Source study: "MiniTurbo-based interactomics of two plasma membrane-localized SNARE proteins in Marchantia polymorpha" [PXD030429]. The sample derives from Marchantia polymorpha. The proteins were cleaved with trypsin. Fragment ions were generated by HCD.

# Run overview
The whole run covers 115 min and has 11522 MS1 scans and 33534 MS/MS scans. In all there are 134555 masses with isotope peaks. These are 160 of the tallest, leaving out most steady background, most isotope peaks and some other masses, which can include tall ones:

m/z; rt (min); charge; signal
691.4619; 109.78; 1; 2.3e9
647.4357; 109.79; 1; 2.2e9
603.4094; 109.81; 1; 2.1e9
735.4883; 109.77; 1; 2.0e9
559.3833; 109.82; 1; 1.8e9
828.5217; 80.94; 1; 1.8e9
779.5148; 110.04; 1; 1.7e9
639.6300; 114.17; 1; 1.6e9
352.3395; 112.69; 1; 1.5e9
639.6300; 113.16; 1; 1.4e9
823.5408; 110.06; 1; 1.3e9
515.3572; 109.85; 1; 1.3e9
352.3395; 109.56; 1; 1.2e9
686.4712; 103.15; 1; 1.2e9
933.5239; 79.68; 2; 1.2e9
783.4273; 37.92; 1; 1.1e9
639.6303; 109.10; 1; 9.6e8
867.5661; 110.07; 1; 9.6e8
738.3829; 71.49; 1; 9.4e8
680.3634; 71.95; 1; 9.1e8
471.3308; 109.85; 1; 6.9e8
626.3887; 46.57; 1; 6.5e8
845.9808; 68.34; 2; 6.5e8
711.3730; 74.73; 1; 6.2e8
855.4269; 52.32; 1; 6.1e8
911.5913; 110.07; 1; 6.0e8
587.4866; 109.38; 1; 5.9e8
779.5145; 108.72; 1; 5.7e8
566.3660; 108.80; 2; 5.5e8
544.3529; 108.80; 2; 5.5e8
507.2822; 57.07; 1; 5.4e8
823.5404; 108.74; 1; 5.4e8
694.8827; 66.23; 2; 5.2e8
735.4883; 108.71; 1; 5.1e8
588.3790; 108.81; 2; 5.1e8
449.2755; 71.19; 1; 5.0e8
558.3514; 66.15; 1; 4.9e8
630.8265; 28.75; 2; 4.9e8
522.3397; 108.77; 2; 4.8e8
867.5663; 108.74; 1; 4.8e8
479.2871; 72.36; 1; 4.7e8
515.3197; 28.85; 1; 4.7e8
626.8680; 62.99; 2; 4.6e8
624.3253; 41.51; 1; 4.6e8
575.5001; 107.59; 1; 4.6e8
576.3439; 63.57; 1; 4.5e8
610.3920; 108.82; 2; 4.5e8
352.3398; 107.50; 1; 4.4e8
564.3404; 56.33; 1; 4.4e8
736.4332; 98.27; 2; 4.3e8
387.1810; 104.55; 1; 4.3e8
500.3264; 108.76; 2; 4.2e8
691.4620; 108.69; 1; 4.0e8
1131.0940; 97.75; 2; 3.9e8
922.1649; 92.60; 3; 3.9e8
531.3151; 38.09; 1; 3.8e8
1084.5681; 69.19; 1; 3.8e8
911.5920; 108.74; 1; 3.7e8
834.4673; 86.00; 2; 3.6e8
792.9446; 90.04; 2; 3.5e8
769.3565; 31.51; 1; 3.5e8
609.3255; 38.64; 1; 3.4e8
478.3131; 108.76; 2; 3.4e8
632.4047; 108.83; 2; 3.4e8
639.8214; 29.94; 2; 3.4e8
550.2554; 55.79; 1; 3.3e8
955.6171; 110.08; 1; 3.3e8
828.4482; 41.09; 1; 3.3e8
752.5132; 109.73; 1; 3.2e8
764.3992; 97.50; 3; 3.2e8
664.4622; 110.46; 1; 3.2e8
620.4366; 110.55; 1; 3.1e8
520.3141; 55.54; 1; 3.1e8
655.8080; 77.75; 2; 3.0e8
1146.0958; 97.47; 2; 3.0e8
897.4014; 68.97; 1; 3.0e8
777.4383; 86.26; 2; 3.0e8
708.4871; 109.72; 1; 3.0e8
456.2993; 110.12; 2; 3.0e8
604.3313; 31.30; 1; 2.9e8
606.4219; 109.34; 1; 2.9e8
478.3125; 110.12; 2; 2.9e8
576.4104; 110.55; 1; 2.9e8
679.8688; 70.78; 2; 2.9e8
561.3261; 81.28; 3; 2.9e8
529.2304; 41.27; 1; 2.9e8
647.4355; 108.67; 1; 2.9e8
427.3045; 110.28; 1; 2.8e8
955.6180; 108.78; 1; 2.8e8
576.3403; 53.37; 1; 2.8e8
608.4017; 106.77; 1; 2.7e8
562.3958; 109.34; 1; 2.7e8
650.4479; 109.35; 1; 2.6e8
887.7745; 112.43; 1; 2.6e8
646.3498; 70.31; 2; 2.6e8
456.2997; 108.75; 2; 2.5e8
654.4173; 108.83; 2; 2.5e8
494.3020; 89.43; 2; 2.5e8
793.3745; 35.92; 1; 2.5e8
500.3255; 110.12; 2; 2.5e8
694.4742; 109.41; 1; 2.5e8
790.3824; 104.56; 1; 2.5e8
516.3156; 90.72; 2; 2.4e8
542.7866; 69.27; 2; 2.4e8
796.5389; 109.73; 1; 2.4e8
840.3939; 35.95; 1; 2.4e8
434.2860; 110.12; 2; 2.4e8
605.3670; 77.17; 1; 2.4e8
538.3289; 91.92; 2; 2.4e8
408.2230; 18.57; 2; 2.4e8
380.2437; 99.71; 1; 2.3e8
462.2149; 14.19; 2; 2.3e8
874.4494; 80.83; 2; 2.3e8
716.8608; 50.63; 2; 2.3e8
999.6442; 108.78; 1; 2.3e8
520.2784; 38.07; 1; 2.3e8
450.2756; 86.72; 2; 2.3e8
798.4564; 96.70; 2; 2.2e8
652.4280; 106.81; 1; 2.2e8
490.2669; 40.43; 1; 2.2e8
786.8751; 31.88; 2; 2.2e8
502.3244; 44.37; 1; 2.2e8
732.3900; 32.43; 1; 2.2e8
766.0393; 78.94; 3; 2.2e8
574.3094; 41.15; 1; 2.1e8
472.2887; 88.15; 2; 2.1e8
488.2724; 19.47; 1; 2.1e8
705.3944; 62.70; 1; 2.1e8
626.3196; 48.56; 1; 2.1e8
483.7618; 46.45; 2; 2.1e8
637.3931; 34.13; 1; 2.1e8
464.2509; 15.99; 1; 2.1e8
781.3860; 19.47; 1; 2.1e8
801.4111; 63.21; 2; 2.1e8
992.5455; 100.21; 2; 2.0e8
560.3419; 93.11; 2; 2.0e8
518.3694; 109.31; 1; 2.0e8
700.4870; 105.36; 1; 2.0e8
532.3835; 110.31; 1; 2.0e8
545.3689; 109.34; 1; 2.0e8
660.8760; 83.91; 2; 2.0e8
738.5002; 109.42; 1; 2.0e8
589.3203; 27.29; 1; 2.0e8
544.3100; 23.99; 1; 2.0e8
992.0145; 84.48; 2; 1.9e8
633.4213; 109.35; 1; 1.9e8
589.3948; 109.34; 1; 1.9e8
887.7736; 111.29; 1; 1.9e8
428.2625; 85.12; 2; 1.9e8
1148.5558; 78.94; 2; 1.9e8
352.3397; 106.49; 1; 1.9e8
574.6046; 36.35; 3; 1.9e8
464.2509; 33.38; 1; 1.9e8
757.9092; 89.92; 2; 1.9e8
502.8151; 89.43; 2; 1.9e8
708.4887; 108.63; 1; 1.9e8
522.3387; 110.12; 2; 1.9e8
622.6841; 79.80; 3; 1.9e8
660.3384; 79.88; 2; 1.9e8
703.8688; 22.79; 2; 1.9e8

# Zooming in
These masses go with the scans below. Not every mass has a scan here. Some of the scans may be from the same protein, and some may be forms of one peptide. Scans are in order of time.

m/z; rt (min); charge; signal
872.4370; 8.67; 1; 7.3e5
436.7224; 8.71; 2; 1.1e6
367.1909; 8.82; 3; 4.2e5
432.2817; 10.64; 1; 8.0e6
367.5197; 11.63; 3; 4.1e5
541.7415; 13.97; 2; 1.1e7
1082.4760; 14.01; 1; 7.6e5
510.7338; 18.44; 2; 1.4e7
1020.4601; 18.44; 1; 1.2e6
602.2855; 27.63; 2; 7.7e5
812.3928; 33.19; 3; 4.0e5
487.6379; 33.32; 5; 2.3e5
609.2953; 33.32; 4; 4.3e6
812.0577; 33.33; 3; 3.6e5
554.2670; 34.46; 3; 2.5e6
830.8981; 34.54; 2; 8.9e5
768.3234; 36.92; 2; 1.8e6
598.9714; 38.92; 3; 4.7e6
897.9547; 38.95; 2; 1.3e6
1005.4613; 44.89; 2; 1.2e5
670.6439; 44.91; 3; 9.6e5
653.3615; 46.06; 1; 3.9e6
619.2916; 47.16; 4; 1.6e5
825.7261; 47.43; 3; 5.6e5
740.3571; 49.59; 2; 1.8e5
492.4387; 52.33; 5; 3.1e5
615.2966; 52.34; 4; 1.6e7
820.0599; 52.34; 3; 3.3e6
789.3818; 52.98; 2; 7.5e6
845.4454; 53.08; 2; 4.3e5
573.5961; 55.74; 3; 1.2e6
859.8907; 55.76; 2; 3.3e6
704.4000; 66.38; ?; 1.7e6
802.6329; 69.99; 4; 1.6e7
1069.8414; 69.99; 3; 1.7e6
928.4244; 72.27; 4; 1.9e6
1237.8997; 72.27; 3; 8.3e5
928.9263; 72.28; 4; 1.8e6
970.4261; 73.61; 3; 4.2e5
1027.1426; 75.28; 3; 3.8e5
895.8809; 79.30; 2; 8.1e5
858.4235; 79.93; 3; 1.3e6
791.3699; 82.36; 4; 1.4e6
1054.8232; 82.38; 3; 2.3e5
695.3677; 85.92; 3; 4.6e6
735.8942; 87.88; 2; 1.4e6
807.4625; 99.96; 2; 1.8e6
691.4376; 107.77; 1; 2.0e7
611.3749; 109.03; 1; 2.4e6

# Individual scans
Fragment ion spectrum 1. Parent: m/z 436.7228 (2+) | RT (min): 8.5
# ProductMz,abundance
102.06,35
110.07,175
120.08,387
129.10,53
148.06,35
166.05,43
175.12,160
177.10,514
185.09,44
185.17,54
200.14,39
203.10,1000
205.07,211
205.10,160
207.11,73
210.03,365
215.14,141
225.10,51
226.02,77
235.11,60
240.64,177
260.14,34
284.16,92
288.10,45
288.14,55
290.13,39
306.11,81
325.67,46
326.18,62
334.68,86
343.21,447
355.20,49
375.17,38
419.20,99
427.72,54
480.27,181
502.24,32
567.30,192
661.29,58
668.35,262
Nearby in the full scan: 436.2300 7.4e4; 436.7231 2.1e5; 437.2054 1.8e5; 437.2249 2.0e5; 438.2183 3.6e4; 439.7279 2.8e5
Possible peptides:
  GFTSHPAR 99%
Source protein: BAT2 N-terminal domain-containing protein (AXG93_4291s1000, A0A176VQG3)
Labelled peaks: H immonium (110.07), F immonium (120.08), y1 (175.12), a2 (177.10), b2 (205.10), int. SH (225.10), y4²⁺ (240.64), y5²⁺ (284.16), b3-H2O (288.14), y6-H2O²⁺ (325.67), y3-NH3 (326.18), y6²⁺ (334.68), y3 (343.21), b4-H2O (375.17), precursor-H2O²⁺ (427.72), y4 (480.27), y5 (567.30), y6 (668.35)

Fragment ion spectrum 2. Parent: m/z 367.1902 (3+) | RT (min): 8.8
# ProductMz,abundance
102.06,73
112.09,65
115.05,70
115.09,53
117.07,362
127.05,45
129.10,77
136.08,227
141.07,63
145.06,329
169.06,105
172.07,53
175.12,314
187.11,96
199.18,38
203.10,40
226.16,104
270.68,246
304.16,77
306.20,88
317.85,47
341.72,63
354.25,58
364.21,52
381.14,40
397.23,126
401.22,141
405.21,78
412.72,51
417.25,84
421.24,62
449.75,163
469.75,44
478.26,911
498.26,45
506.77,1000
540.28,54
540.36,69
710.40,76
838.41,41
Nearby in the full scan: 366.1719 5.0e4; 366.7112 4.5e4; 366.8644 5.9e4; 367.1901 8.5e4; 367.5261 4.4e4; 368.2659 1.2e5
Possible peptides:
  SGGGNGLRPER 99%
Source protein: BAT2 N-terminal domain-containing protein (AXG93_4291s1000, A0A176VQG3)
Labelled peaks: E immonium (102.06), R-NH3 immonium (112.09), int. GG (115.05), a2 (117.07), b2-H2O (127.05), b2 (145.06), int. GN (172.07), y1 (175.12), y2 (304.16), y6²⁺ (364.21), y3 (401.22), y7-NH3²⁺ (412.72), y7²⁺ (421.24), y8²⁺ (449.75), y9-NH3²⁺ (469.75), y9²⁺ (478.26), y10-NH3²⁺ (498.26), y10²⁺ (506.77), y6-NH3 (710.40)

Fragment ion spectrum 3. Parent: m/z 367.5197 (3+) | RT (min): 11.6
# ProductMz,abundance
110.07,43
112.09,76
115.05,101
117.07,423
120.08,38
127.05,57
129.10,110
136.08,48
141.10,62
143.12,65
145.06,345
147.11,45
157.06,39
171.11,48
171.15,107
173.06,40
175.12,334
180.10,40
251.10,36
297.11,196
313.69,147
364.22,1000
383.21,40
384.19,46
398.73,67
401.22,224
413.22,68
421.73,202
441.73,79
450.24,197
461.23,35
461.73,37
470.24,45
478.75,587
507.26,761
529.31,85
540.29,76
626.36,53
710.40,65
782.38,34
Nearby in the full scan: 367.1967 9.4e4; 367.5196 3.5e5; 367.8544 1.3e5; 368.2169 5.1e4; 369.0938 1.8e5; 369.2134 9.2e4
Compared with scan 2, the neutral mass is about 0.99 Da heavier. The peaks in common include scan 2's b2, y1, y3 and y6²⁺. Shifted by that mass, divided by the ion's charge: that scan's y7²⁺ to 421.73, y8²⁺ to 450.24, y9²⁺ to 478.75, y10²⁺ to 507.26.
Possible peptides:
  SGGGN(deam)GLRPER 99%
Source protein: BAT2 N-terminal domain-containing protein (AXG93_4291s1000, A0A176VQG3)
Labelled peaks: R-NH3 immonium (112.09), int. GG (115.05), a2 (117.07), b2-H2O (127.05), int. GL-CO (143.12), b2 (145.06), int. GL (171.11), int. GN(deam) (173.06), y1 (175.12), y6²⁺ (364.22), y3-H2O (383.21), y3-NH3 (384.19), y3 (401.22), y7-NH3²⁺ (413.22), y7²⁺ (421.73), y8-NH3²⁺ (441.73), y8²⁺ (450.24), y9-NH3²⁺ (470.24), y9²⁺ (478.75), y10²⁺ (507.26), y4-NH3 (540.29), y6-NH3 (710.40)

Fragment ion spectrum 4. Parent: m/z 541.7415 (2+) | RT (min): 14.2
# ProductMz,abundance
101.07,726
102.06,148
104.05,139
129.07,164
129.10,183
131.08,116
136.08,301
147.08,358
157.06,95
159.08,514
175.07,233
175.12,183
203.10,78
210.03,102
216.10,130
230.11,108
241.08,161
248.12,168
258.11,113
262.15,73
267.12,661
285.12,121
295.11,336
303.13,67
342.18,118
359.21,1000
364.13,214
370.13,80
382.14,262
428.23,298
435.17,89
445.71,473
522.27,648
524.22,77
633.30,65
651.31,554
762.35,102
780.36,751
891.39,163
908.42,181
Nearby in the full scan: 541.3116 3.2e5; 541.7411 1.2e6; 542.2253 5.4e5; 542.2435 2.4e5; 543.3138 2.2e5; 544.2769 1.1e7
Possible peptides:
  SSQEEYPSR 99%
Source protein: BAT2 N-terminal domain-containing protein (AXG93_4291s1000, A0A176VQG3)
Labelled peaks: Q immonium (101.07), E immonium (102.06), Y immonium (136.08), a2 (147.08), b2-H2O (157.06), b2 (175.07), y1 (175.12), int. SQ (216.10), int. QE-CO (230.11), int. QE (258.11), y2 (262.15), b3-H2O (285.12), b3 (303.13), y3-NH3 (342.18), y3 (359.21), y7-H2O²⁺ (445.71), y4 (522.27), y5-H2O (633.30), y5 (651.31), y6-H2O (762.35), y6 (780.36), y7-NH3 (891.39), y7 (908.42)

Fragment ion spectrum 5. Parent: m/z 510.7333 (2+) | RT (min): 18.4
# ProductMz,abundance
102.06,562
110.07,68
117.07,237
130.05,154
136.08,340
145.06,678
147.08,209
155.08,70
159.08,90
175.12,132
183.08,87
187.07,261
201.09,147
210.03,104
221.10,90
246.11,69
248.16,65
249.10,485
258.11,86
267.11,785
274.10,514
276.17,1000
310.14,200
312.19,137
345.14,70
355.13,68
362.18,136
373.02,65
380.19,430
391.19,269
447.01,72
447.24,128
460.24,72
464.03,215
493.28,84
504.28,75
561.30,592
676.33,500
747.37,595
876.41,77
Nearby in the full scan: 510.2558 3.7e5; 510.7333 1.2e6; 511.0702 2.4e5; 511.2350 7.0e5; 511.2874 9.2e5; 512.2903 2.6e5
Possible peptides:
  SGEADGLDTR 99%
Source protein: BAT2 N-terminal domain-containing protein (AXG93_4291s1000, A0A176VQG3)
Labelled peaks: E immonium (102.06), a2 (117.07), b2 (145.06), int. GE-CO (159.08), y1 (175.12), int. EA-H2O (183.08), int. GE (187.07), int. EA (201.09), a3 (246.11), int. GEA (258.11), b3 (274.10), y2 (276.17), b4 (345.14), y3 (391.19), y4 (504.28), y5 (561.30), y6 (676.33), y7 (747.37), y8 (876.41)

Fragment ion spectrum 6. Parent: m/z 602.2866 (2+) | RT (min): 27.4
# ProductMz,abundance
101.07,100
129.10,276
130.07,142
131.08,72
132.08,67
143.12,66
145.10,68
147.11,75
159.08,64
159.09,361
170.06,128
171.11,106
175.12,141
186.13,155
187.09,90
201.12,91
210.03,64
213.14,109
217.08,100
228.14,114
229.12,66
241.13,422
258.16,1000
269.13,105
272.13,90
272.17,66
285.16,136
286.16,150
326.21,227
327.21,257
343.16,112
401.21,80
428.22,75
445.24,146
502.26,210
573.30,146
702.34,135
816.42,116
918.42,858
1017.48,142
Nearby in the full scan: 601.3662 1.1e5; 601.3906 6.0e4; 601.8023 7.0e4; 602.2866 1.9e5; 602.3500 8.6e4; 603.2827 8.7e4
Possible peptides:
  WVSEEAGPSNK 99%
Source protein: BAT2 N-terminal domain-containing protein (AXG93_4291s1000, A0A176VQG3)
Labelled peaks: y1-H2O (129.10), y1 (147.11), W immonium (159.09), int. SE (217.08), a2 (258.16), b2 (286.16), y7-NH3²⁺ (343.16), y4-NH3 (428.22), y4 (445.24), y5 (502.26), y6 (573.30), y7 (702.34), y9 (918.42), y10 (1017.48)

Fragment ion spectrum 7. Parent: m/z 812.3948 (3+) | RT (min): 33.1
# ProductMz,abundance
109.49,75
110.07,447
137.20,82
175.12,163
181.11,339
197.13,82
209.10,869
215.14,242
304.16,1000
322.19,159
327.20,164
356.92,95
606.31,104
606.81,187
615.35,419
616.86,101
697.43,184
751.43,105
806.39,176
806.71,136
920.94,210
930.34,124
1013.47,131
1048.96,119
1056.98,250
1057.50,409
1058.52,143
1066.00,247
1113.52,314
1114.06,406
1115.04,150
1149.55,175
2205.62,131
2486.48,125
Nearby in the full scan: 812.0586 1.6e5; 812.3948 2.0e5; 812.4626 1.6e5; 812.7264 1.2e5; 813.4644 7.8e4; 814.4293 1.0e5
Possible peptides:
  HALSADNEQKEPPREEIADER at M+1 90%
Source protein: BAT2 N-terminal domain-containing protein (AXG93_4291s1000, A0A176VQG3)
Labelled peaks: H immonium (110.07), y1 (175.12), a2 (181.11), b2 (209.10), y2 (304.16), b3 (322.19), y10²⁺ (606.31), y10²⁺ M+1 (606.81), precursor-NH3³⁺ (806.39), y17²⁺ (1013.47), y18²⁺ (1056.98), b19-NH3²⁺ (1057.50), b19²⁺ (1066.00), y19²⁺ (1113.52)

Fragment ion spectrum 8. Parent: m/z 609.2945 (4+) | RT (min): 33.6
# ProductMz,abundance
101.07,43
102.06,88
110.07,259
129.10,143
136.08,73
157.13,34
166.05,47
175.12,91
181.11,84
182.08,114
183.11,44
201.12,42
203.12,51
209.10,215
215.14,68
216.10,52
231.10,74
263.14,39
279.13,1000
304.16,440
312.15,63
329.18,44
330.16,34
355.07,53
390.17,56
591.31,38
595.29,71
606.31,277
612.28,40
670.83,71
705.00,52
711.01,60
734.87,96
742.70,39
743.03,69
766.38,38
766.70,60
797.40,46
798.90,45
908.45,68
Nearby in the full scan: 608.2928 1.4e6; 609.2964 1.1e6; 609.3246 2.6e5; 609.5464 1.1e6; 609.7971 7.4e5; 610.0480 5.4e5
Possible peptides:
  HALSADNEQKEPPREEIADER 99%
Source protein: BAT2 N-terminal domain-containing protein (AXG93_4291s1000, A0A176VQG3)
Labelled peaks: Q immonium (101.07), E immonium (102.06), H immonium (110.07), y1 (175.12), a2 (181.11), int. LS-H2O (183.11), int. LS (201.12), b2 (209.10), y2 (304.16), b6 (595.29), y10²⁺ (606.31), b11²⁺ (612.28), y11²⁺ (670.83), y18³⁺ (705.00), b19³⁺ (711.01), y12²⁺ (734.87), y19³⁺ (742.70), y19³⁺ M+1 (743.03), y20³⁺ (766.38), y20³⁺ M+1 (766.70), y13²⁺ (798.90)

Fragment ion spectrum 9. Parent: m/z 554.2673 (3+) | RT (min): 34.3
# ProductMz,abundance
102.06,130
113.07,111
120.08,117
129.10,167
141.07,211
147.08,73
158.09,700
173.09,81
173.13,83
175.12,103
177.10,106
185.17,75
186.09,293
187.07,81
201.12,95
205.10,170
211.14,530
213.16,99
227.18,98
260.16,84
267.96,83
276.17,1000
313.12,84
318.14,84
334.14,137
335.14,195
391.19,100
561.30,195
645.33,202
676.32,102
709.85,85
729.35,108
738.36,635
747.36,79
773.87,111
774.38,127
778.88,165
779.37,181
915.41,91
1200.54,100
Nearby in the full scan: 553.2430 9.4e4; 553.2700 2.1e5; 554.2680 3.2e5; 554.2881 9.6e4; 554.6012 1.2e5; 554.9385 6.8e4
Compared with scan 5, the neutral mass is about 640.33 Da heavier. Shared peaks include that scan's y1, y2, y3, y5, y6 and y7.
Possible peptides:
  NAGELRSGEADGLDTR 99%
Source protein: BAT2 N-terminal domain-containing protein (AXG93_4291s1000, A0A176VQG3)
Labelled peaks: E immonium (102.06), a2 (158.09), y1 (175.12), b2 (186.09), int. GE (187.07), y2 (276.17), y3 (391.19), y5 (561.30), y12²⁺ (645.33), y6 (676.32), y13²⁺ (709.85), y7-H2O (729.35), y14²⁺ (738.36), y7 (747.36), y15²⁺ (773.87), y15²⁺ M+1 (774.38), y9-H2O (915.41)

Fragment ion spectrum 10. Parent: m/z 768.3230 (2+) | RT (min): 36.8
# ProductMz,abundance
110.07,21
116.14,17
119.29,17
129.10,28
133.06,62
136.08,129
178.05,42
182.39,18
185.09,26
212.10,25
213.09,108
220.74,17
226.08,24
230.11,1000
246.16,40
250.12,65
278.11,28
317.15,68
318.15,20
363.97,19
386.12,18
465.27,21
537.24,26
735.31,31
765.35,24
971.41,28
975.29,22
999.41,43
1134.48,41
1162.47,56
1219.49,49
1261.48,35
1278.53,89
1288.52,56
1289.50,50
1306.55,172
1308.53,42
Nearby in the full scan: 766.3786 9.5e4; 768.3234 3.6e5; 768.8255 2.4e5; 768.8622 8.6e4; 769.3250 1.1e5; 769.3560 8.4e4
Possible peptides:
  NYGERDTYYGSPN 99%
Source protein: BAT2 N-terminal domain-containing protein (AXG93_4291s1000, A0A176VQG3)
Labelled peaks: y1 (133.06), Y immonium (136.08), int. SP (185.09), y2-H2O (212.10), y2-NH3 (213.09), y2 (230.11), a2 (250.12), b2 (278.11), y3 (317.15), b6 (735.31), b8 (999.41), a9 (1134.48), b9 (1162.47), b10 (1219.49), a11 (1278.53), b11-H2O (1288.52), b11-NH3 (1289.50), b11 (1306.55)

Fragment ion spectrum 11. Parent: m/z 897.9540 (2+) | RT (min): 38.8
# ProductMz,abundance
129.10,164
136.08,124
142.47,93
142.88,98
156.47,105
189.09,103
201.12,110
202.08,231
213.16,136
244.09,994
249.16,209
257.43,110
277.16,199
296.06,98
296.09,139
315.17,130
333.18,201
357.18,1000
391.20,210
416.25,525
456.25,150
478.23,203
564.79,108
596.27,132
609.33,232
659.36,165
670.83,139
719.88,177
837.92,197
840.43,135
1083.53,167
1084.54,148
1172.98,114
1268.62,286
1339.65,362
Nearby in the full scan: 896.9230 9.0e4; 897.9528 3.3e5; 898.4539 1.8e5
Possible peptides:
  DQLVAGQAESHGSVPTAK 90%
Source protein: BAT2 N-terminal domain-containing protein (AXG93_4291s1000, A0A176VQG3)
Labelled peaks: y1-H2O (129.10), y2-NH3 (201.12), int. LV (213.16), b2 (244.09), b3 (357.18), y4 (416.25), b4 (456.25), y7 (659.36), y15²⁺ (719.88), y17²⁺ (840.43), y11 (1083.53), y13 (1268.62), y14 (1339.65)

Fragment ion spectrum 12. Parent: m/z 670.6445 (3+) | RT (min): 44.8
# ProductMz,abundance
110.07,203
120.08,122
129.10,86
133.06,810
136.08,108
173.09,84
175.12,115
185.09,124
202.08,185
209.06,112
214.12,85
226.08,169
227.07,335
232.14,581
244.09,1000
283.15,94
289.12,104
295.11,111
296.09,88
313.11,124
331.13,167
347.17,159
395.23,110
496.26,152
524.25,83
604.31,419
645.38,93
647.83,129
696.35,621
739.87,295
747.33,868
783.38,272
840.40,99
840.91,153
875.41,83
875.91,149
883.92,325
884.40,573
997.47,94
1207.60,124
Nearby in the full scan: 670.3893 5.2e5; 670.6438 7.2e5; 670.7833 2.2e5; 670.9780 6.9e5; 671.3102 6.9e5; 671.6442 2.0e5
Possible peptides:
  DQSNSSPSPLLHPTSDDGR 99%
Source protein: BAT2 N-terminal domain-containing protein (AXG93_4291s1000, A0A176VQG3)
Labelled peaks: H immonium (110.07), y1 (175.12), int. SP (185.09), int. SN (202.08), b2-H2O (226.08), b2-NH3 (227.07), y2 (232.14), b2 (244.09), int. SNS (289.12), b3-H2O (313.11), b3 (331.13), y3 (347.17), int. PSPL (395.23), y11²⁺ (604.31), int. PSPLLH (645.38), y12²⁺ (647.83), y13²⁺ (696.35), y14²⁺ (739.87), y7 (747.33), y15²⁺ (783.38), y16²⁺ (840.40), y16²⁺ M+1 (840.91), y17-NH3²⁺ (875.41), y17-NH3²⁺ M+1 (875.91), y17²⁺ (883.92), y9 (997.47), y11 (1207.60)

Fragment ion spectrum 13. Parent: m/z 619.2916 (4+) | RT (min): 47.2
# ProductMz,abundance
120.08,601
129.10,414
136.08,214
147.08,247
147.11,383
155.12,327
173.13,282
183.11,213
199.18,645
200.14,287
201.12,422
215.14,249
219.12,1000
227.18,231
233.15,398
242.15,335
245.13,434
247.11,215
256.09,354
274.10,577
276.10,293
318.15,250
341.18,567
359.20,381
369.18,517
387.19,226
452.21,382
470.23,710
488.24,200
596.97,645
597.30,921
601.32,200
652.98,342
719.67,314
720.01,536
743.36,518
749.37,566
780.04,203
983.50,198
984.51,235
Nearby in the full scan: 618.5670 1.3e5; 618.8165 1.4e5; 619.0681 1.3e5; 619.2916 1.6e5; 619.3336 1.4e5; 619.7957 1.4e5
Possible peptides:
  M(ox)VASITEADQDDDDRAPLRPSR 35%
  STGEGDANRAEQWTNGHKGTSAAK at M+1 10%
Another sequence also explains some of the peaks.
Source protein: BAT2 N-terminal domain-containing protein (AXG93_4291s1000, A0A176VQG3), if the peptide is right
Labelled peaks (top candidate): b2-CH4SO (183.11), a2 (219.12), b2 (247.11), b3 (318.15), b4-CH4SO (341.18), y3 (359.20), y17³⁺ (652.98), y19³⁺ (719.67), y19³⁺ M+1 (720.01), y20³⁺ (743.36)

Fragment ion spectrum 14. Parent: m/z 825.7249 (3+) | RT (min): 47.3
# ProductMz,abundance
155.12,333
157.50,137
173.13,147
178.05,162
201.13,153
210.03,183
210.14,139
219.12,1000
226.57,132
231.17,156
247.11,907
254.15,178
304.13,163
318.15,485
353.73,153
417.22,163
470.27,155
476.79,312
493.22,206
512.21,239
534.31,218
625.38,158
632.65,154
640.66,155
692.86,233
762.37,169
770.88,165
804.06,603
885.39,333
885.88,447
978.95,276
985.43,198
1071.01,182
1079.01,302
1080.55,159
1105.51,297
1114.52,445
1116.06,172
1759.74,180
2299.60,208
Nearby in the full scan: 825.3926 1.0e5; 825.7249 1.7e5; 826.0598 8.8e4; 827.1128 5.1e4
Possible peptides:
  M(ox)VASITEADQDDDDRAPLRPSR at M+1 90%
Source protein: BAT2 N-terminal domain-containing protein (AXG93_4291s1000, A0A176VQG3)
Labelled peaks: a2 (219.12), b2 (247.11), b3-CH4SO (254.15), b3 (318.15), y8²⁺ (476.79), y9²⁺ (534.31), y13-NH3²⁺ (762.37), y13²⁺ (770.88), precursor-CH4SO³⁺ (804.06), y17²⁺ (978.95), y19²⁺ (1079.01), y20-H2O²⁺ (1105.51), y20²⁺ (1114.52)

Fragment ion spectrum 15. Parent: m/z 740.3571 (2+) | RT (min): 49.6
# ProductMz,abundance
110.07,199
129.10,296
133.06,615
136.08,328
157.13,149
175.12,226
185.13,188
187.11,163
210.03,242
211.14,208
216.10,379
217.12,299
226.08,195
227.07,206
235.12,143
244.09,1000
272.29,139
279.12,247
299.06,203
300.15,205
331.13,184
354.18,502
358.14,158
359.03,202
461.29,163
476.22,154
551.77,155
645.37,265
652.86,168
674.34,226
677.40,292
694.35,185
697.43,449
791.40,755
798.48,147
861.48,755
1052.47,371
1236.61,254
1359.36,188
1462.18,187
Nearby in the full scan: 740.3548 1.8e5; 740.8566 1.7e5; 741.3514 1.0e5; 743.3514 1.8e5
Against scan 12, this peptide measures about 530.21 Da lighter. Recurring here: scan 12's b2 and b3. Moved by the same mass: that scan's y7 to 217.12 (y2 here), y11 to 677.40 (y6 here).
Possible peptides:
  DQSNSSPSPLLHPT 85%
Source protein: BAT2 N-terminal domain-containing protein (AXG93_4291s1000, A0A176VQG3)
Labelled peaks: H immonium (110.07), a2 (216.10), y2 (217.12), b2-H2O (226.08), b2-NH3 (227.07), b2 (244.09), b3 (331.13), y3 (354.18), int. PLLH (461.29), int. PSPLLH (645.37), y13-NH3²⁺ (674.34), y6 (677.40), y8 (861.48), y12 (1236.61)

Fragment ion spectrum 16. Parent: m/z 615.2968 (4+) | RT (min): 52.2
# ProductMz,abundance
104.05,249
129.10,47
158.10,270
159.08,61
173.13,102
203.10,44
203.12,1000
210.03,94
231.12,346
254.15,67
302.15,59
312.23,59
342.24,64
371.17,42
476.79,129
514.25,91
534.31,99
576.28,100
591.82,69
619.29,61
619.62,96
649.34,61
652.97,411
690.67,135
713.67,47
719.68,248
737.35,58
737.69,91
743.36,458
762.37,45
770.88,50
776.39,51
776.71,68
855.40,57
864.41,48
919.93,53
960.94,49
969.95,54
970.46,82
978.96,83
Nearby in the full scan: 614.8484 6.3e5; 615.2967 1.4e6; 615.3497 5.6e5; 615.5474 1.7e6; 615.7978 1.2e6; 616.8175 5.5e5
Possible peptides:
  MVASITEADQDDDDRAPLRPSR 99%
Source protein: BAT2 N-terminal domain-containing protein (AXG93_4291s1000, A0A176VQG3)
Labelled peaks: M immonium (104.05), int. AS (159.08), a2 (203.12), b2 (231.12), b3 (302.15), b4-H2O (371.17), y8²⁺ (476.79), y13³⁺ (514.25), y9²⁺ (534.31), y15³⁺ (576.28), y10²⁺ (591.82), y16³⁺ (619.29), y16³⁺ M+1 (619.62), y11²⁺ (649.34), y17³⁺ (652.97), y18³⁺ (690.67), y19³⁺ (719.68), y20³⁺ (743.36), y13-NH3²⁺ (762.37), y13²⁺ (770.88), y21³⁺ (776.39), y15-NH3²⁺ (855.40), y16-NH3²⁺ (919.93), y17-H2O²⁺ (969.95), y17-H2O²⁺ M+1 (970.46), y17²⁺ (978.96)

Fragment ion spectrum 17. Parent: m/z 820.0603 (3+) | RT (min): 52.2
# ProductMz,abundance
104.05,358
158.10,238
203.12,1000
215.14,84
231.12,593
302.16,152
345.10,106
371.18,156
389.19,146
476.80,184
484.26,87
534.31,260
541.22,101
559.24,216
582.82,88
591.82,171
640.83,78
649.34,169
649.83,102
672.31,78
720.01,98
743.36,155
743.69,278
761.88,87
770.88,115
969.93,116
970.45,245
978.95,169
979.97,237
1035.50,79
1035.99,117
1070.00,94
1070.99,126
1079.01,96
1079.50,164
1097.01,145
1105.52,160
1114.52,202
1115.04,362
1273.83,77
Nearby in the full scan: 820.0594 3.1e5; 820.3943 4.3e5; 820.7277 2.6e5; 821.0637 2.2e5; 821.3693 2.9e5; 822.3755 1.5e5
The same neutral mass as scan 16, in a different charge state and at about the same time. Shared peaks include that scan's b3, y8²⁺, y9²⁺, y10²⁺, y11²⁺, y13²⁺, y17²⁺ and y20³⁺.
Possible peptides:
  MVASITEADQDDDDRAPLRPSR 90%
Source protein: BAT2 N-terminal domain-containing protein (AXG93_4291s1000, A0A176VQG3)
Labelled peaks: M immonium (104.05), a2 (203.12), int. IT (215.14), b2 (231.12), b3 (302.16), b4-H2O (371.18), b4 (389.19), y8²⁺ (476.80), b5-H2O (484.26), y9²⁺ (534.31), y10-H2O²⁺ (582.82), y10²⁺ (591.82), y11-NH3²⁺ (640.83), y11²⁺ (649.34), y20³⁺ (743.36), y20³⁺ M+1 (743.69), y13-H2O²⁺ (761.88), y13²⁺ (770.88), y17-H2O²⁺ (969.93), y17-NH3²⁺ (970.45), y17²⁺ (978.95), y18²⁺ (1035.50), y19-H2O²⁺ (1070.00), y19²⁺ (1079.01), y20-H2O²⁺ (1105.52), y20²⁺ (1114.52)

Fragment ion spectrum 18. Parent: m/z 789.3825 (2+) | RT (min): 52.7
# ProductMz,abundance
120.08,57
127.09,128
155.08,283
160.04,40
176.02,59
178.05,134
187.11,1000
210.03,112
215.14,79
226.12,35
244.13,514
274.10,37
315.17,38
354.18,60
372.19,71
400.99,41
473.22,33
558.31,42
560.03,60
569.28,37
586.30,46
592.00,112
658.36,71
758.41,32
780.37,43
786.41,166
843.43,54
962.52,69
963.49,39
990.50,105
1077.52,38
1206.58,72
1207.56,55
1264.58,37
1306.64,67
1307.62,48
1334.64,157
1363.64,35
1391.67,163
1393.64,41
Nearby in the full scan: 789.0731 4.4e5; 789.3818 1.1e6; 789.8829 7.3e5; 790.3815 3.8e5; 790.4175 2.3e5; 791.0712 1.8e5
Possible peptides:
  VRDSSLQGFSEGAGPA 99%
Source protein: BAT2 N-terminal domain-containing protein (AXG93_4291s1000, A0A176VQG3)
Labelled peaks: F immonium (120.08), int. GP-CO (127.09), int. GP (155.08), y2 (187.11), y3-H2O (226.12), y3 (244.13), int. SEG (274.10), y4 (315.17), b3-NH3 (354.18), y5 (372.19), b6 (658.36), a7 (758.41), precursor-H2O²⁺ (780.37), b7 (786.41), b8 (843.43), b9 (990.50), b10 (1077.52), b11 (1206.58), y13 (1207.56), a13 (1306.64), b13 (1334.64), b14 (1391.67)

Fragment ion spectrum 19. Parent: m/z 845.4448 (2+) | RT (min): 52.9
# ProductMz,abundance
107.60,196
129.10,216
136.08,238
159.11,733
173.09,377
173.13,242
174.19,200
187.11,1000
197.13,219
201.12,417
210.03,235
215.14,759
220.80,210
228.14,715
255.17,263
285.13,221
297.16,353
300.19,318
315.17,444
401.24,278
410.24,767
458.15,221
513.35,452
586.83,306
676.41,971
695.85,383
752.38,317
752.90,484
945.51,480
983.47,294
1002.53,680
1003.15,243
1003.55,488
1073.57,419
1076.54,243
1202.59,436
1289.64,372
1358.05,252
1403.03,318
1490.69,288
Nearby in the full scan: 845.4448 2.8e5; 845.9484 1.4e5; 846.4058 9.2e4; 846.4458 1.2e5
Possible peptides:
  SVLTSEAGPGDYPIRK 99%
Source protein: BAT2 N-terminal domain-containing protein (AXG93_4291s1000, A0A176VQG3)
Labelled peaks: y1-H2O (129.10), Y immonium (136.08), a2 (159.11), b2 (187.11), int. LT-H2O (197.13), int. LT (215.14), b3 (300.19), b4 (401.24), y4 (513.35), y5 (676.41), y13²⁺ (695.85), y14²⁺ (752.38), y8 (945.51), y9 (1002.53), y10 (1073.57), y12 (1289.64)

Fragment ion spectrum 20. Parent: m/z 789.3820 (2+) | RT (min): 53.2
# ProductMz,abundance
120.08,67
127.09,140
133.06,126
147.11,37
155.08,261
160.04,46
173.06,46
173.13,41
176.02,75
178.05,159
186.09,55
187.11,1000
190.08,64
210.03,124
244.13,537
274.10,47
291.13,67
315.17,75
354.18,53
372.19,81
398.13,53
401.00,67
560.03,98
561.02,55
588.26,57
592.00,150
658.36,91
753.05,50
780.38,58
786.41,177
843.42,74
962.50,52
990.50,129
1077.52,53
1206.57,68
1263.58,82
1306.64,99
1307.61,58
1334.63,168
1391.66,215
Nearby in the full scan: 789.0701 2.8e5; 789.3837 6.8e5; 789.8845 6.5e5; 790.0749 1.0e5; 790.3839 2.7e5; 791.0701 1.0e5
The same precursor as scan 18. Recurring here: that scan's b10, b11, b13, b14, y2, y3, y4 and y5.
Possible peptides:
  VRDSSLQGFSEGAGPA 99%
Source protein: BAT2 N-terminal domain-containing protein (AXG93_4291s1000, A0A176VQG3)
Labelled peaks: F immonium (120.08), int. GP-CO (127.09), int. GP (155.08), int. QG (186.09), y2 (187.11), y3 (244.13), int. SEG (274.10), y4 (315.17), b3-NH3 (354.18), y5 (372.19), y7 (588.26), b6 (658.36), precursor-H2O²⁺ (780.38), b7 (786.41), b8 (843.42), a9 (962.50), b9 (990.50), b10 (1077.52), b11 (1206.57), b12 (1263.58), a13 (1306.64), b13 (1334.63), b14 (1391.66)

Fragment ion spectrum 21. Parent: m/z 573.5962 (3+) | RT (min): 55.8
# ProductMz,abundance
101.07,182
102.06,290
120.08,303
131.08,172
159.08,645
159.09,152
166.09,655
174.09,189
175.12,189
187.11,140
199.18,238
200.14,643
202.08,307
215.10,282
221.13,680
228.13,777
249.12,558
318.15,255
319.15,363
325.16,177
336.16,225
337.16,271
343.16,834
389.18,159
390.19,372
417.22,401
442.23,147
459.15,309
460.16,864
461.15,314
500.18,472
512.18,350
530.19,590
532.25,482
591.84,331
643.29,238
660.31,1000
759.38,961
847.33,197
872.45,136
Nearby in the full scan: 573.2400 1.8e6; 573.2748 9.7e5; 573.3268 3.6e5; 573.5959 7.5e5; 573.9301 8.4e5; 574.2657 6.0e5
Possible peptides:
  NSSWDQEIVQDNQR 99%
Source protein: BAT2 N-terminal domain-containing protein (AXG93_4291s1000, A0A176VQG3)
Labelled peaks: Q immonium (101.07), E immonium (102.06), W immonium (159.09), a2 (174.09), y1 (175.12), b2 (202.08), int. VQD (343.16), y3 (417.22), y4 (532.25), y5-NH3 (643.29), y5 (660.31), y6 (759.38), b7 (847.33)

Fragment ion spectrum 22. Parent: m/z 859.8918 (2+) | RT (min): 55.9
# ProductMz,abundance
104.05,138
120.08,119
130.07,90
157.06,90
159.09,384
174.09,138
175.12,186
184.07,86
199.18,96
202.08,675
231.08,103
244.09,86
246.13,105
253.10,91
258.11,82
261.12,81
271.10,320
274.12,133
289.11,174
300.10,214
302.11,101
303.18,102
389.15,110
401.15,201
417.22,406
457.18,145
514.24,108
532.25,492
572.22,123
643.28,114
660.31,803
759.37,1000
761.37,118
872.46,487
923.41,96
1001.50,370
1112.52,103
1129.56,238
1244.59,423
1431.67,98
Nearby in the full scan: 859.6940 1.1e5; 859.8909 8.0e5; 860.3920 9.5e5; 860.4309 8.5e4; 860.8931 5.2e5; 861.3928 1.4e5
Same neutral mass as scan 21, at another charge and at about the same time. The peaks in common include that scan's b2, y1, y3, y4, y5 and y6.
Possible peptides:
  NSSWDQEIVQDNQR 99%
Source protein: BAT2 N-terminal domain-containing protein (AXG93_4291s1000, A0A176VQG3)
Labelled peaks: W immonium (159.09), a2 (174.09), y1 (175.12), b2-H2O (184.07), b2 (202.08), int. DQ (244.09), int. SW-CO (246.13), int. QE (258.11), a3 (261.12), b3-H2O (271.10), int. SW (274.12), b3 (289.11), int. WD (302.11), y2 (303.18), int. SWD (389.15), y3 (417.22), b4-H2O (457.18), y4-H2O (514.24), y4 (532.25), y5-NH3 (643.28), y5 (660.31), y6 (759.37), y7 (872.46), y8 (1001.50), y9 (1129.56), y10 (1244.59)

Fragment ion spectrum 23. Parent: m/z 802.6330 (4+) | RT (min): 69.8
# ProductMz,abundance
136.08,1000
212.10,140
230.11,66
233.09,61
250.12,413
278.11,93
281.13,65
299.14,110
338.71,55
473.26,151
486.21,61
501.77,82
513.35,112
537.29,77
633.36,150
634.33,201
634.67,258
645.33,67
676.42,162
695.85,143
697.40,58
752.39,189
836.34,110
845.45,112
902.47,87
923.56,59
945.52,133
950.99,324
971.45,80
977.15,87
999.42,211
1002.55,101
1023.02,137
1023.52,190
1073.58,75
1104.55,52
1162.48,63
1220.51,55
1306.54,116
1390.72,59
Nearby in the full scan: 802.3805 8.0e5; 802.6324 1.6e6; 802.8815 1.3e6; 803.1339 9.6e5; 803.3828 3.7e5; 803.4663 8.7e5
Possible peptides:
  NYGERDTYYGSPNSVLTSEAGPGDYPIRK at M+1 99%
Source protein: BAT2 N-terminal domain-containing protein (AXG93_4291s1000, A0A176VQG3)
Labelled peaks: Y immonium (136.08), int. PN (212.10), a2 (250.12), b2 (278.11), int. SPN-H2O (281.13), int. SPN (299.14), y5²⁺ (338.71), y8²⁺ (473.26), y9²⁺ (501.77), y4 (513.35), y10²⁺ (537.29), y18³⁺ (634.33), y18³⁺ M+1 (634.67), y12²⁺ (645.33), y5 (676.42), y13²⁺ (695.85), y14²⁺ (752.39), y16²⁺ (845.45), y17²⁺ (902.47), y8 (945.52), y18²⁺ (950.99), y27³⁺ (977.15), b8 (999.42), y20²⁺ (1023.02), y20²⁺ M+1 (1023.52), y10 (1073.58), y21²⁺ (1104.55), b9 (1162.48), b11 (1306.54)

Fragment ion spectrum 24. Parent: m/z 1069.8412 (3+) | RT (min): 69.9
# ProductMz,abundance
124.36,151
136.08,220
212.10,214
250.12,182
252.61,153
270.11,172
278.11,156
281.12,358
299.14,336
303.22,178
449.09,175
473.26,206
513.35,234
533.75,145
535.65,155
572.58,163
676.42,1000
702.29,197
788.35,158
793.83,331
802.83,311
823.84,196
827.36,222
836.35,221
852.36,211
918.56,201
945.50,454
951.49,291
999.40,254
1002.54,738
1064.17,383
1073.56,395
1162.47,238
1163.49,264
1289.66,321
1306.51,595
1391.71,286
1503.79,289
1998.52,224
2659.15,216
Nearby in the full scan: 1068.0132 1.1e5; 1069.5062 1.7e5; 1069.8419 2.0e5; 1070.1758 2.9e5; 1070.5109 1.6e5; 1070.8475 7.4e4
Possible peptides:
  NYGERDTYYGSPNSVLTSEAGPGDYPIRK at M+1 99%
Source protein: BAT2 N-terminal domain-containing protein (AXG93_4291s1000, A0A176VQG3)
Labelled peaks: Y immonium (136.08), int. PN (212.10), a2 (250.12), b2 (278.11), y2 (303.22), y8²⁺ (473.26), y4 (513.35), y5 (676.42), b12²⁺ (702.29), b14-H2O²⁺ (793.83), b14²⁺ (802.83), b7 (836.35), b15²⁺ (852.36), y8 (945.50), b8 (999.40), y9 (1002.54), y10 (1073.56), b9 (1162.47), y12 (1289.66), b11 (1306.51), y14 (1503.79)

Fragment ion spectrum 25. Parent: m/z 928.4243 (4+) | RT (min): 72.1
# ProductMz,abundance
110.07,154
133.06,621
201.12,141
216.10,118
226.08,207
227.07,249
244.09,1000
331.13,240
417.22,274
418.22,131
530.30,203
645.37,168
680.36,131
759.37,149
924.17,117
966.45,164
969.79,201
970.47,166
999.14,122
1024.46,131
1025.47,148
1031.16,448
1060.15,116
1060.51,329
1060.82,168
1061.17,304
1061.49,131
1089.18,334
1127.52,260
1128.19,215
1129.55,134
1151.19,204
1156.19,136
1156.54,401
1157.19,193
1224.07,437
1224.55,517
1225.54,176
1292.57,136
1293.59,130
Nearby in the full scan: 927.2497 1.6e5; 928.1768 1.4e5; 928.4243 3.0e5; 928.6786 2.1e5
Possible peptides:
  DQSNSSPSPLLHPTSDDGRNSSWDQEIVQDNQR at M+1 75%
  DQSNSSPSPLLHPTSDDGRN(deam)SSWDQEIVQDNQR 10%
Deamidation and a 13C precursor both add about 1 Da.
Source protein: BAT2 N-terminal domain-containing protein (AXG93_4291s1000, A0A176VQG3)
Labelled peaks (top candidate): H immonium (110.07), a2 (216.10), b2-H2O (226.08), b2-NH3 (227.07), b2 (244.09), b3 (331.13), y3 (417.22), int. PSPLLH (645.37), y6 (759.37), y16²⁺ (966.45), y25³⁺ (969.79), y27³⁺ (1031.16), b29³⁺ (1060.15), y29³⁺ (1089.18), y9 (1129.55), y31³⁺ (1156.19), b23-H2O²⁺ (1224.55), y22²⁺ (1292.57)

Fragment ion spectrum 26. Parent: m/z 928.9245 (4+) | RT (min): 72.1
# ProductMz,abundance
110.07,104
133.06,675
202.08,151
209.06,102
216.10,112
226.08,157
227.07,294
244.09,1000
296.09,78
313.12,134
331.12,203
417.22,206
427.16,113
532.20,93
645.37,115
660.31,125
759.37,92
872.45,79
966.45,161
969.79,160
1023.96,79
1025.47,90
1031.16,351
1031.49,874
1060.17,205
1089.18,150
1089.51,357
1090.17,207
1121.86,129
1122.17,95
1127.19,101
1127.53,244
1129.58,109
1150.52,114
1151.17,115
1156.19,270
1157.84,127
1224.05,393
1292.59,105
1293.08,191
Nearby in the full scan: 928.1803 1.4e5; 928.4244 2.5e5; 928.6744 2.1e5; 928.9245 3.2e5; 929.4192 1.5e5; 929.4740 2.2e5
Possible peptides:
  DQSNSSPSPLLHPTSDDGRNSSWDQEIVQDNQR at M+3 98%
Source protein: BAT2 N-terminal domain-containing protein (AXG93_4291s1000, A0A176VQG3)
Labelled peaks: H immonium (110.07), int. SN (202.08), a2 (216.10), b2-H2O (226.08), b2-NH3 (227.07), b2 (244.09), b3-H2O (313.12), b3 (331.12), y3 (417.22), b4-H2O (427.16), b5 (532.20), int. PSPLLH (645.37), y5 (660.31), y6 (759.37), y7 (872.45), y16²⁺ (966.45), y25³⁺ (969.79), y17²⁺ (1023.96), y27³⁺ (1031.16), y27³⁺ M+1 (1031.49), b29³⁺ (1060.17), y29³⁺ (1089.18), y29³⁺ M+1 (1089.51), y30³⁺ (1127.19), y9 (1129.58), y31³⁺ (1156.19), y21²⁺ (1224.05), y22²⁺ (1292.59)

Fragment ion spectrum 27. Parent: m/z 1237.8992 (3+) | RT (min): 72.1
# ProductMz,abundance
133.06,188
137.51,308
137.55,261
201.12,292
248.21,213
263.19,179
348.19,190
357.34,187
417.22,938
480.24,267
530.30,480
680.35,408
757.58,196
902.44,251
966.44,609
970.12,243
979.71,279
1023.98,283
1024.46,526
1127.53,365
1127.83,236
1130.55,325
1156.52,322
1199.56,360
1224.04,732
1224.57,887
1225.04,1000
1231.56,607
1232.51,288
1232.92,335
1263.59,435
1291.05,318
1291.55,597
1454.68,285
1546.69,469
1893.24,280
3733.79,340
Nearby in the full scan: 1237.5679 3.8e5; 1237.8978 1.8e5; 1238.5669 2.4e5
Possible peptides:
  DQSNSSPSPLLHPTSDDGRNSSWDQEIVQDNQR at M+2 60%
Source protein: BAT2 N-terminal domain-containing protein (AXG93_4291s1000, A0A176VQG3), if the peptide is right
Labelled peaks: y3 (417.22), y16²⁺ (966.44), y21²⁺ (1224.04), b23-NH3²⁺ (1225.04), precursor-NH3³⁺ (1231.56), b12 (1263.59), b24²⁺ (1291.05), b24²⁺ M+1 (1291.55)

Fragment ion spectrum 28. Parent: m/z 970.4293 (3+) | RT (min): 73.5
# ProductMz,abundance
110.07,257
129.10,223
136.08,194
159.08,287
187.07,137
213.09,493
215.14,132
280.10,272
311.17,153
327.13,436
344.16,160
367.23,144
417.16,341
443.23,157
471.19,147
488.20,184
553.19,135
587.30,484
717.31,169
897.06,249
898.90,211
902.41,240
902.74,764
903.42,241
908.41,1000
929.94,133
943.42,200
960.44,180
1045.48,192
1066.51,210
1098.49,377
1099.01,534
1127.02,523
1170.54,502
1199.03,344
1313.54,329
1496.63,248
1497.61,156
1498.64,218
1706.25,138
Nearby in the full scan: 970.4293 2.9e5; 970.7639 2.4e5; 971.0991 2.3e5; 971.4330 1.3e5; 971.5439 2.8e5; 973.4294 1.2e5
Possible peptides:
  DAPDNGSGPSQSSLYVRDEGLEFAHNM(ox) 90%
Source protein: BAT2 N-terminal domain-containing protein (AXG93_4291s1000, A0A176VQG3)
Labelled peaks: H immonium (110.07), Y immonium (136.08), a2 (159.08), b2 (187.07), y2 (280.10), int. PDN (327.13), y3 (417.16), y4 (488.20), b6-NH3 (553.19), y15²⁺ (898.90), y19-CH4SO²⁺ (1066.51), y19²⁺ (1098.49), y20²⁺ (1127.02), y21²⁺ (1170.54), y22²⁺ (1199.03), b14 (1313.54)

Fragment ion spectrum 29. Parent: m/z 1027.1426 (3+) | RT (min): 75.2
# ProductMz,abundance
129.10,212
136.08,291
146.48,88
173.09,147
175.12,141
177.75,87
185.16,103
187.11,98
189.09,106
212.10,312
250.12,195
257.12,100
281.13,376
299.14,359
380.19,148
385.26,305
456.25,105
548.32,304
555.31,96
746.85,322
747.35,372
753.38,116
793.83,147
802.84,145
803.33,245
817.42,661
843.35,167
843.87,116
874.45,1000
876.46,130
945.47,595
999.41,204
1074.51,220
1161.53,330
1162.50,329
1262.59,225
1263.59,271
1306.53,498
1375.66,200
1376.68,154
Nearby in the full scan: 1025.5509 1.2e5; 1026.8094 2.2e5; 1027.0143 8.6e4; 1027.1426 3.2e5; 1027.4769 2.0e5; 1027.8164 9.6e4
Possible peptides:
  NYGERDTYYGSPNSVLTSEAGPGDYPIR at M+1 90%
Source protein: BAT2 N-terminal domain-containing protein (AXG93_4291s1000, A0A176VQG3)
Labelled peaks: Y immonium (136.08), y1 (175.12), int. SV (187.11), int. TS (189.09), int. PN (212.10), a2 (250.12), int. SPN-H2O (281.13), int. SPN (299.14), y3 (385.26), y4 (548.32), b14-H2O²⁺ (793.83), b14²⁺ (802.84), y7 (817.42), b15-H2O²⁺ (843.35), y8 (874.45), y9 (945.47), b8 (999.41), y10 (1074.51), y11 (1161.53), b9 (1162.50), y12 (1262.59), y12 M+1 (1263.59), b11 (1306.53)

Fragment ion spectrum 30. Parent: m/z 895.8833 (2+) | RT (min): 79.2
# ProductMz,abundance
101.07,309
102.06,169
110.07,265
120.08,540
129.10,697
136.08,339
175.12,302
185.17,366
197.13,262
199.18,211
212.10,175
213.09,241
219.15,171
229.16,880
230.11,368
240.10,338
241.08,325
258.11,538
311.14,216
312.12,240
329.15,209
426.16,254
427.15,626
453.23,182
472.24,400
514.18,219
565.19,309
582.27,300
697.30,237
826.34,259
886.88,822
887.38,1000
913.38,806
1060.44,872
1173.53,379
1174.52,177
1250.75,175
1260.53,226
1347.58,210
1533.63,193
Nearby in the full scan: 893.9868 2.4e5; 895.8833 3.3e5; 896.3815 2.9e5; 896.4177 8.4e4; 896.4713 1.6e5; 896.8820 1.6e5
Possible peptides:
  QEADSSLFSEDEMFR 99%
Source protein: BAT2 N-terminal domain-containing protein (AXG93_4291s1000, A0A176VQG3)
Labelled peaks: a1 (101.07), E immonium (102.06), F immonium (120.08), y1 (175.12), a2 (230.11), b2-H2O (240.10), b2-NH3 (241.08), b2 (258.11), b3-H2O (311.14), b3-NH3 (312.12), b3 (329.15), b4-H2O (426.16), b4-NH3 (427.15), y3 (453.23), b5-NH3 (514.18), y4 (582.27), y5 (697.30), y6 (826.34), precursor-H2O²⁺ (886.88), precursor-NH3²⁺ (887.38), y7 (913.38), y8 (1060.44), y9 (1173.53), y11 (1347.58), y13 (1533.63)

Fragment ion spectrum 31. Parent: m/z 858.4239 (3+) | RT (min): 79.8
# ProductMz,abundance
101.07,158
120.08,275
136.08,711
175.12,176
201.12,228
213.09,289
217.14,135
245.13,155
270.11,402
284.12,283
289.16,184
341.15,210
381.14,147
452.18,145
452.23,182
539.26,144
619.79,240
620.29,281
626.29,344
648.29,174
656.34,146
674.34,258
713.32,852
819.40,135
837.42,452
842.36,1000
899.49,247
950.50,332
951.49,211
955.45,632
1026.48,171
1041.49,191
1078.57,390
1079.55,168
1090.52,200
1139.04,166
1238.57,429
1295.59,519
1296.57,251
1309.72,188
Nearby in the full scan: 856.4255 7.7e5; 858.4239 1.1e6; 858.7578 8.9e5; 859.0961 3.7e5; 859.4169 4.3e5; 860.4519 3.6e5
Possible peptides:
  ISPPPPPSTYLQGPDALESSSYGGR 99%
Source protein: BAT2 N-terminal domain-containing protein (AXG93_4291s1000, A0A176VQG3)
Labelled peaks: Q immonium (101.07), Y immonium (136.08), y1 (175.12), b2 (201.12), int. PD (213.09), int. GPD (270.11), int. PDA (284.12), y3 (289.16), int. GPDA (341.15), y4 (452.23), y5 (539.26), y12²⁺ (619.79), y12²⁺ M+1 (620.29), y6 (626.29), y13²⁺ (648.29), y7 (713.32), y8 (842.36), y9 (955.45), y10 (1026.48), y20²⁺ (1041.49), y12 (1238.57), y13 (1295.59)

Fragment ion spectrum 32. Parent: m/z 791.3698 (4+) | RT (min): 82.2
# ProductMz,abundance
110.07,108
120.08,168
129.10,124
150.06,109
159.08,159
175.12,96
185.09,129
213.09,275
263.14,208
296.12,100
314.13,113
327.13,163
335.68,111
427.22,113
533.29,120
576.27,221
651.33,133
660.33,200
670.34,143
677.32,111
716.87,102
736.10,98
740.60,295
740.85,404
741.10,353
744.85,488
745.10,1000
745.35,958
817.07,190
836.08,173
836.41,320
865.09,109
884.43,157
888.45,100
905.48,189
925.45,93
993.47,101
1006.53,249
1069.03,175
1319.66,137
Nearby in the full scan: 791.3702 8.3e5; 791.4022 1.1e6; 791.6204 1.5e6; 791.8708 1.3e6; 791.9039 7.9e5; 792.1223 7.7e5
Possible peptides:
  DAPDNGSGPSQSSLYVRDEGLEFAHNMIR 90%
Source protein: BAT2 N-terminal domain-containing protein (AXG93_4291s1000, A0A176VQG3)
Labelled peaks: H immonium (110.07), F immonium (120.08), a2 (159.08), y1 (175.12), int. PDN (327.13), y5²⁺ (335.68), y4 (533.29), y5 (670.34), y27⁴⁺ (744.85), y27⁴⁺ M+1 (745.10), y27⁴⁺ M+2 (745.35), y21³⁺ (817.07), y22³⁺ (836.08), y22³⁺ M+1 (836.41), y23³⁺ (865.09), y7 (888.45), y15²⁺ (925.45), y18²⁺ (1069.03)

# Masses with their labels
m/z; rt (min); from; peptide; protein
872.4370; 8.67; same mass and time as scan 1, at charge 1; GFTSHPAR; BAT2 N-terminal domain-containing protein (A0A176VQG3)
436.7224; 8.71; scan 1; GFTSHPAR; BAT2 N-terminal domain-containing protein (A0A176VQG3)
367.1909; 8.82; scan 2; SGGGNGLRPER; BAT2 N-terminal domain-containing protein (A0A176VQG3)
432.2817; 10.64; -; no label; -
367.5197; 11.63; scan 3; SGGGN(deam)GLRPER; BAT2 N-terminal domain-containing protein (A0A176VQG3)
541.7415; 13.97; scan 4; SSQEEYPSR; BAT2 N-terminal domain-containing protein (A0A176VQG3)
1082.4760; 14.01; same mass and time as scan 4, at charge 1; SSQEEYPSR; BAT2 N-terminal domain-containing protein (A0A176VQG3)
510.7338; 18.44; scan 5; SGEADGLDTR; BAT2 N-terminal domain-containing protein (A0A176VQG3)
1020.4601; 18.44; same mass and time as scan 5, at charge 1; SGEADGLDTR; BAT2 N-terminal domain-containing protein (A0A176VQG3)
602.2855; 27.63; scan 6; WVSEEAGPSNK; BAT2 N-terminal domain-containing protein (A0A176VQG3)
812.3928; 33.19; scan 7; HALSADNEQKEPPREEIADER at M+1; BAT2 N-terminal domain-containing protein (A0A176VQG3)
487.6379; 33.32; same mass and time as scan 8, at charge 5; HALSADNEQKEPPREEIADER; BAT2 N-terminal domain-containing protein (A0A176VQG3)
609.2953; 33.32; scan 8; HALSADNEQKEPPREEIADER; BAT2 N-terminal domain-containing protein (A0A176VQG3)
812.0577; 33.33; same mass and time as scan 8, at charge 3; HALSADNEQKEPPREEIADER; BAT2 N-terminal domain-containing protein (A0A176VQG3)
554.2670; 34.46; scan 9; NAGELRSGEADGLDTR; BAT2 N-terminal domain-containing protein (A0A176VQG3)
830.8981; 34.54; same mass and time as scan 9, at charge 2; NAGELRSGEADGLDTR; BAT2 N-terminal domain-containing protein (A0A176VQG3)
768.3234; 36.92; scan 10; NYGERDTYYGSPN; BAT2 N-terminal domain-containing protein (A0A176VQG3)
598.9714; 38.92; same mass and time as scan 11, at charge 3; DQLVAGQAESHGSVPTAK; BAT2 N-terminal domain-containing protein (A0A176VQG3)
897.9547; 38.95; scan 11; DQLVAGQAESHGSVPTAK; BAT2 N-terminal domain-containing protein (A0A176VQG3)
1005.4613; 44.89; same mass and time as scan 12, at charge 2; DQSNSSPSPLLHPTSDDGR; BAT2 N-terminal domain-containing protein (A0A176VQG3)
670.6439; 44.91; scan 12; DQSNSSPSPLLHPTSDDGR; BAT2 N-terminal domain-containing protein (A0A176VQG3)
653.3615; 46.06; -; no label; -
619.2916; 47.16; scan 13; M(ox)VASITEADQDDDDRAPLRPSR (only a guess); BAT2 N-terminal domain-containing protein (A0A176VQG3), if the peptide is right
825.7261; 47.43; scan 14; M(ox)VASITEADQDDDDRAPLRPSR at M+1; BAT2 N-terminal domain-containing protein (A0A176VQG3)
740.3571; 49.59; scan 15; DQSNSSPSPLLHPT; BAT2 N-terminal domain-containing protein (A0A176VQG3)
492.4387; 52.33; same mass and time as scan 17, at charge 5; MVASITEADQDDDDRAPLRPSR; BAT2 N-terminal domain-containing protein (A0A176VQG3)
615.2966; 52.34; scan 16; MVASITEADQDDDDRAPLRPSR; BAT2 N-terminal domain-containing protein (A0A176VQG3)
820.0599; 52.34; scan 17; MVASITEADQDDDDRAPLRPSR; BAT2 N-terminal domain-containing protein (A0A176VQG3)
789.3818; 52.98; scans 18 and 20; VRDSSLQGFSEGAGPA; BAT2 N-terminal domain-containing protein (A0A176VQG3)
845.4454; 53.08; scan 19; SVLTSEAGPGDYPIRK; BAT2 N-terminal domain-containing protein (A0A176VQG3)
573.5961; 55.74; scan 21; NSSWDQEIVQDNQR; BAT2 N-terminal domain-containing protein (A0A176VQG3)
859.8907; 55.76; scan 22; NSSWDQEIVQDNQR; BAT2 N-terminal domain-containing protein (A0A176VQG3)
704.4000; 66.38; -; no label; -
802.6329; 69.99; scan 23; NYGERDTYYGSPNSVLTSEAGPGDYPIRK at M+1; BAT2 N-terminal domain-containing protein (A0A176VQG3)
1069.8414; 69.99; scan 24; NYGERDTYYGSPNSVLTSEAGPGDYPIRK at M+1; BAT2 N-terminal domain-containing protein (A0A176VQG3)
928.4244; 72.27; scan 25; DQSNSSPSPLLHPTSDDGRNSSWDQEIVQDNQR at M+1 (uncertain); BAT2 N-terminal domain-containing protein (A0A176VQG3)
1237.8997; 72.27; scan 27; DQSNSSPSPLLHPTSDDGRNSSWDQEIVQDNQR at M+2 (uncertain); BAT2 N-terminal domain-containing protein (A0A176VQG3), if the peptide is right
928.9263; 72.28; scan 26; DQSNSSPSPLLHPTSDDGRNSSWDQEIVQDNQR at M+3; BAT2 N-terminal domain-containing protein (A0A176VQG3)
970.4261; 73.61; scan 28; DAPDNGSGPSQSSLYVRDEGLEFAHNM(ox); BAT2 N-terminal domain-containing protein (A0A176VQG3)
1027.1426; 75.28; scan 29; NYGERDTYYGSPNSVLTSEAGPGDYPIR at M+1; BAT2 N-terminal domain-containing protein (A0A176VQG3)
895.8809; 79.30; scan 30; QEADSSLFSEDEMFR; BAT2 N-terminal domain-containing protein (A0A176VQG3)
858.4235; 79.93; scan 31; ISPPPPPSTYLQGPDALESSSYGGR; BAT2 N-terminal domain-containing protein (A0A176VQG3)
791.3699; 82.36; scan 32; DAPDNGSGPSQSSLYVRDEGLEFAHNMIR; BAT2 N-terminal domain-containing protein (A0A176VQG3)
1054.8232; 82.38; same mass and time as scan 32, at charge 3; DAPDNGSGPSQSSLYVRDEGLEFAHNMIR; BAT2 N-terminal domain-containing protein (A0A176VQG3)
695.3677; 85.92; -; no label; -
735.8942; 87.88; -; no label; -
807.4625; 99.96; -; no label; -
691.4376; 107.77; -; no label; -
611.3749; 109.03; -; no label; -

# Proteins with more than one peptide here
- Scans 1, 2, 3, 4, 5, 6, 7, 8, 9, 10, 11, 12, 14, 15, 16, 17, 18, 19, 20, 21, 22, 23, 24, 25, 26, 28, 29, 30, 31 and 32: 22 peptides of BAT2 N-terminal domain-containing protein (AXG93_4291s1000, A0A176VQG3). These scans cover residues 879-893, 917-938, 948-956, 994-1022, 1030-1058, 1069-1079, 1124-1148, 1177-1217, 1426-1446, 1642-1659, 1669-1695 and 1835-1850 of its 2921 residues. Scans 13 and 27 may belong here too.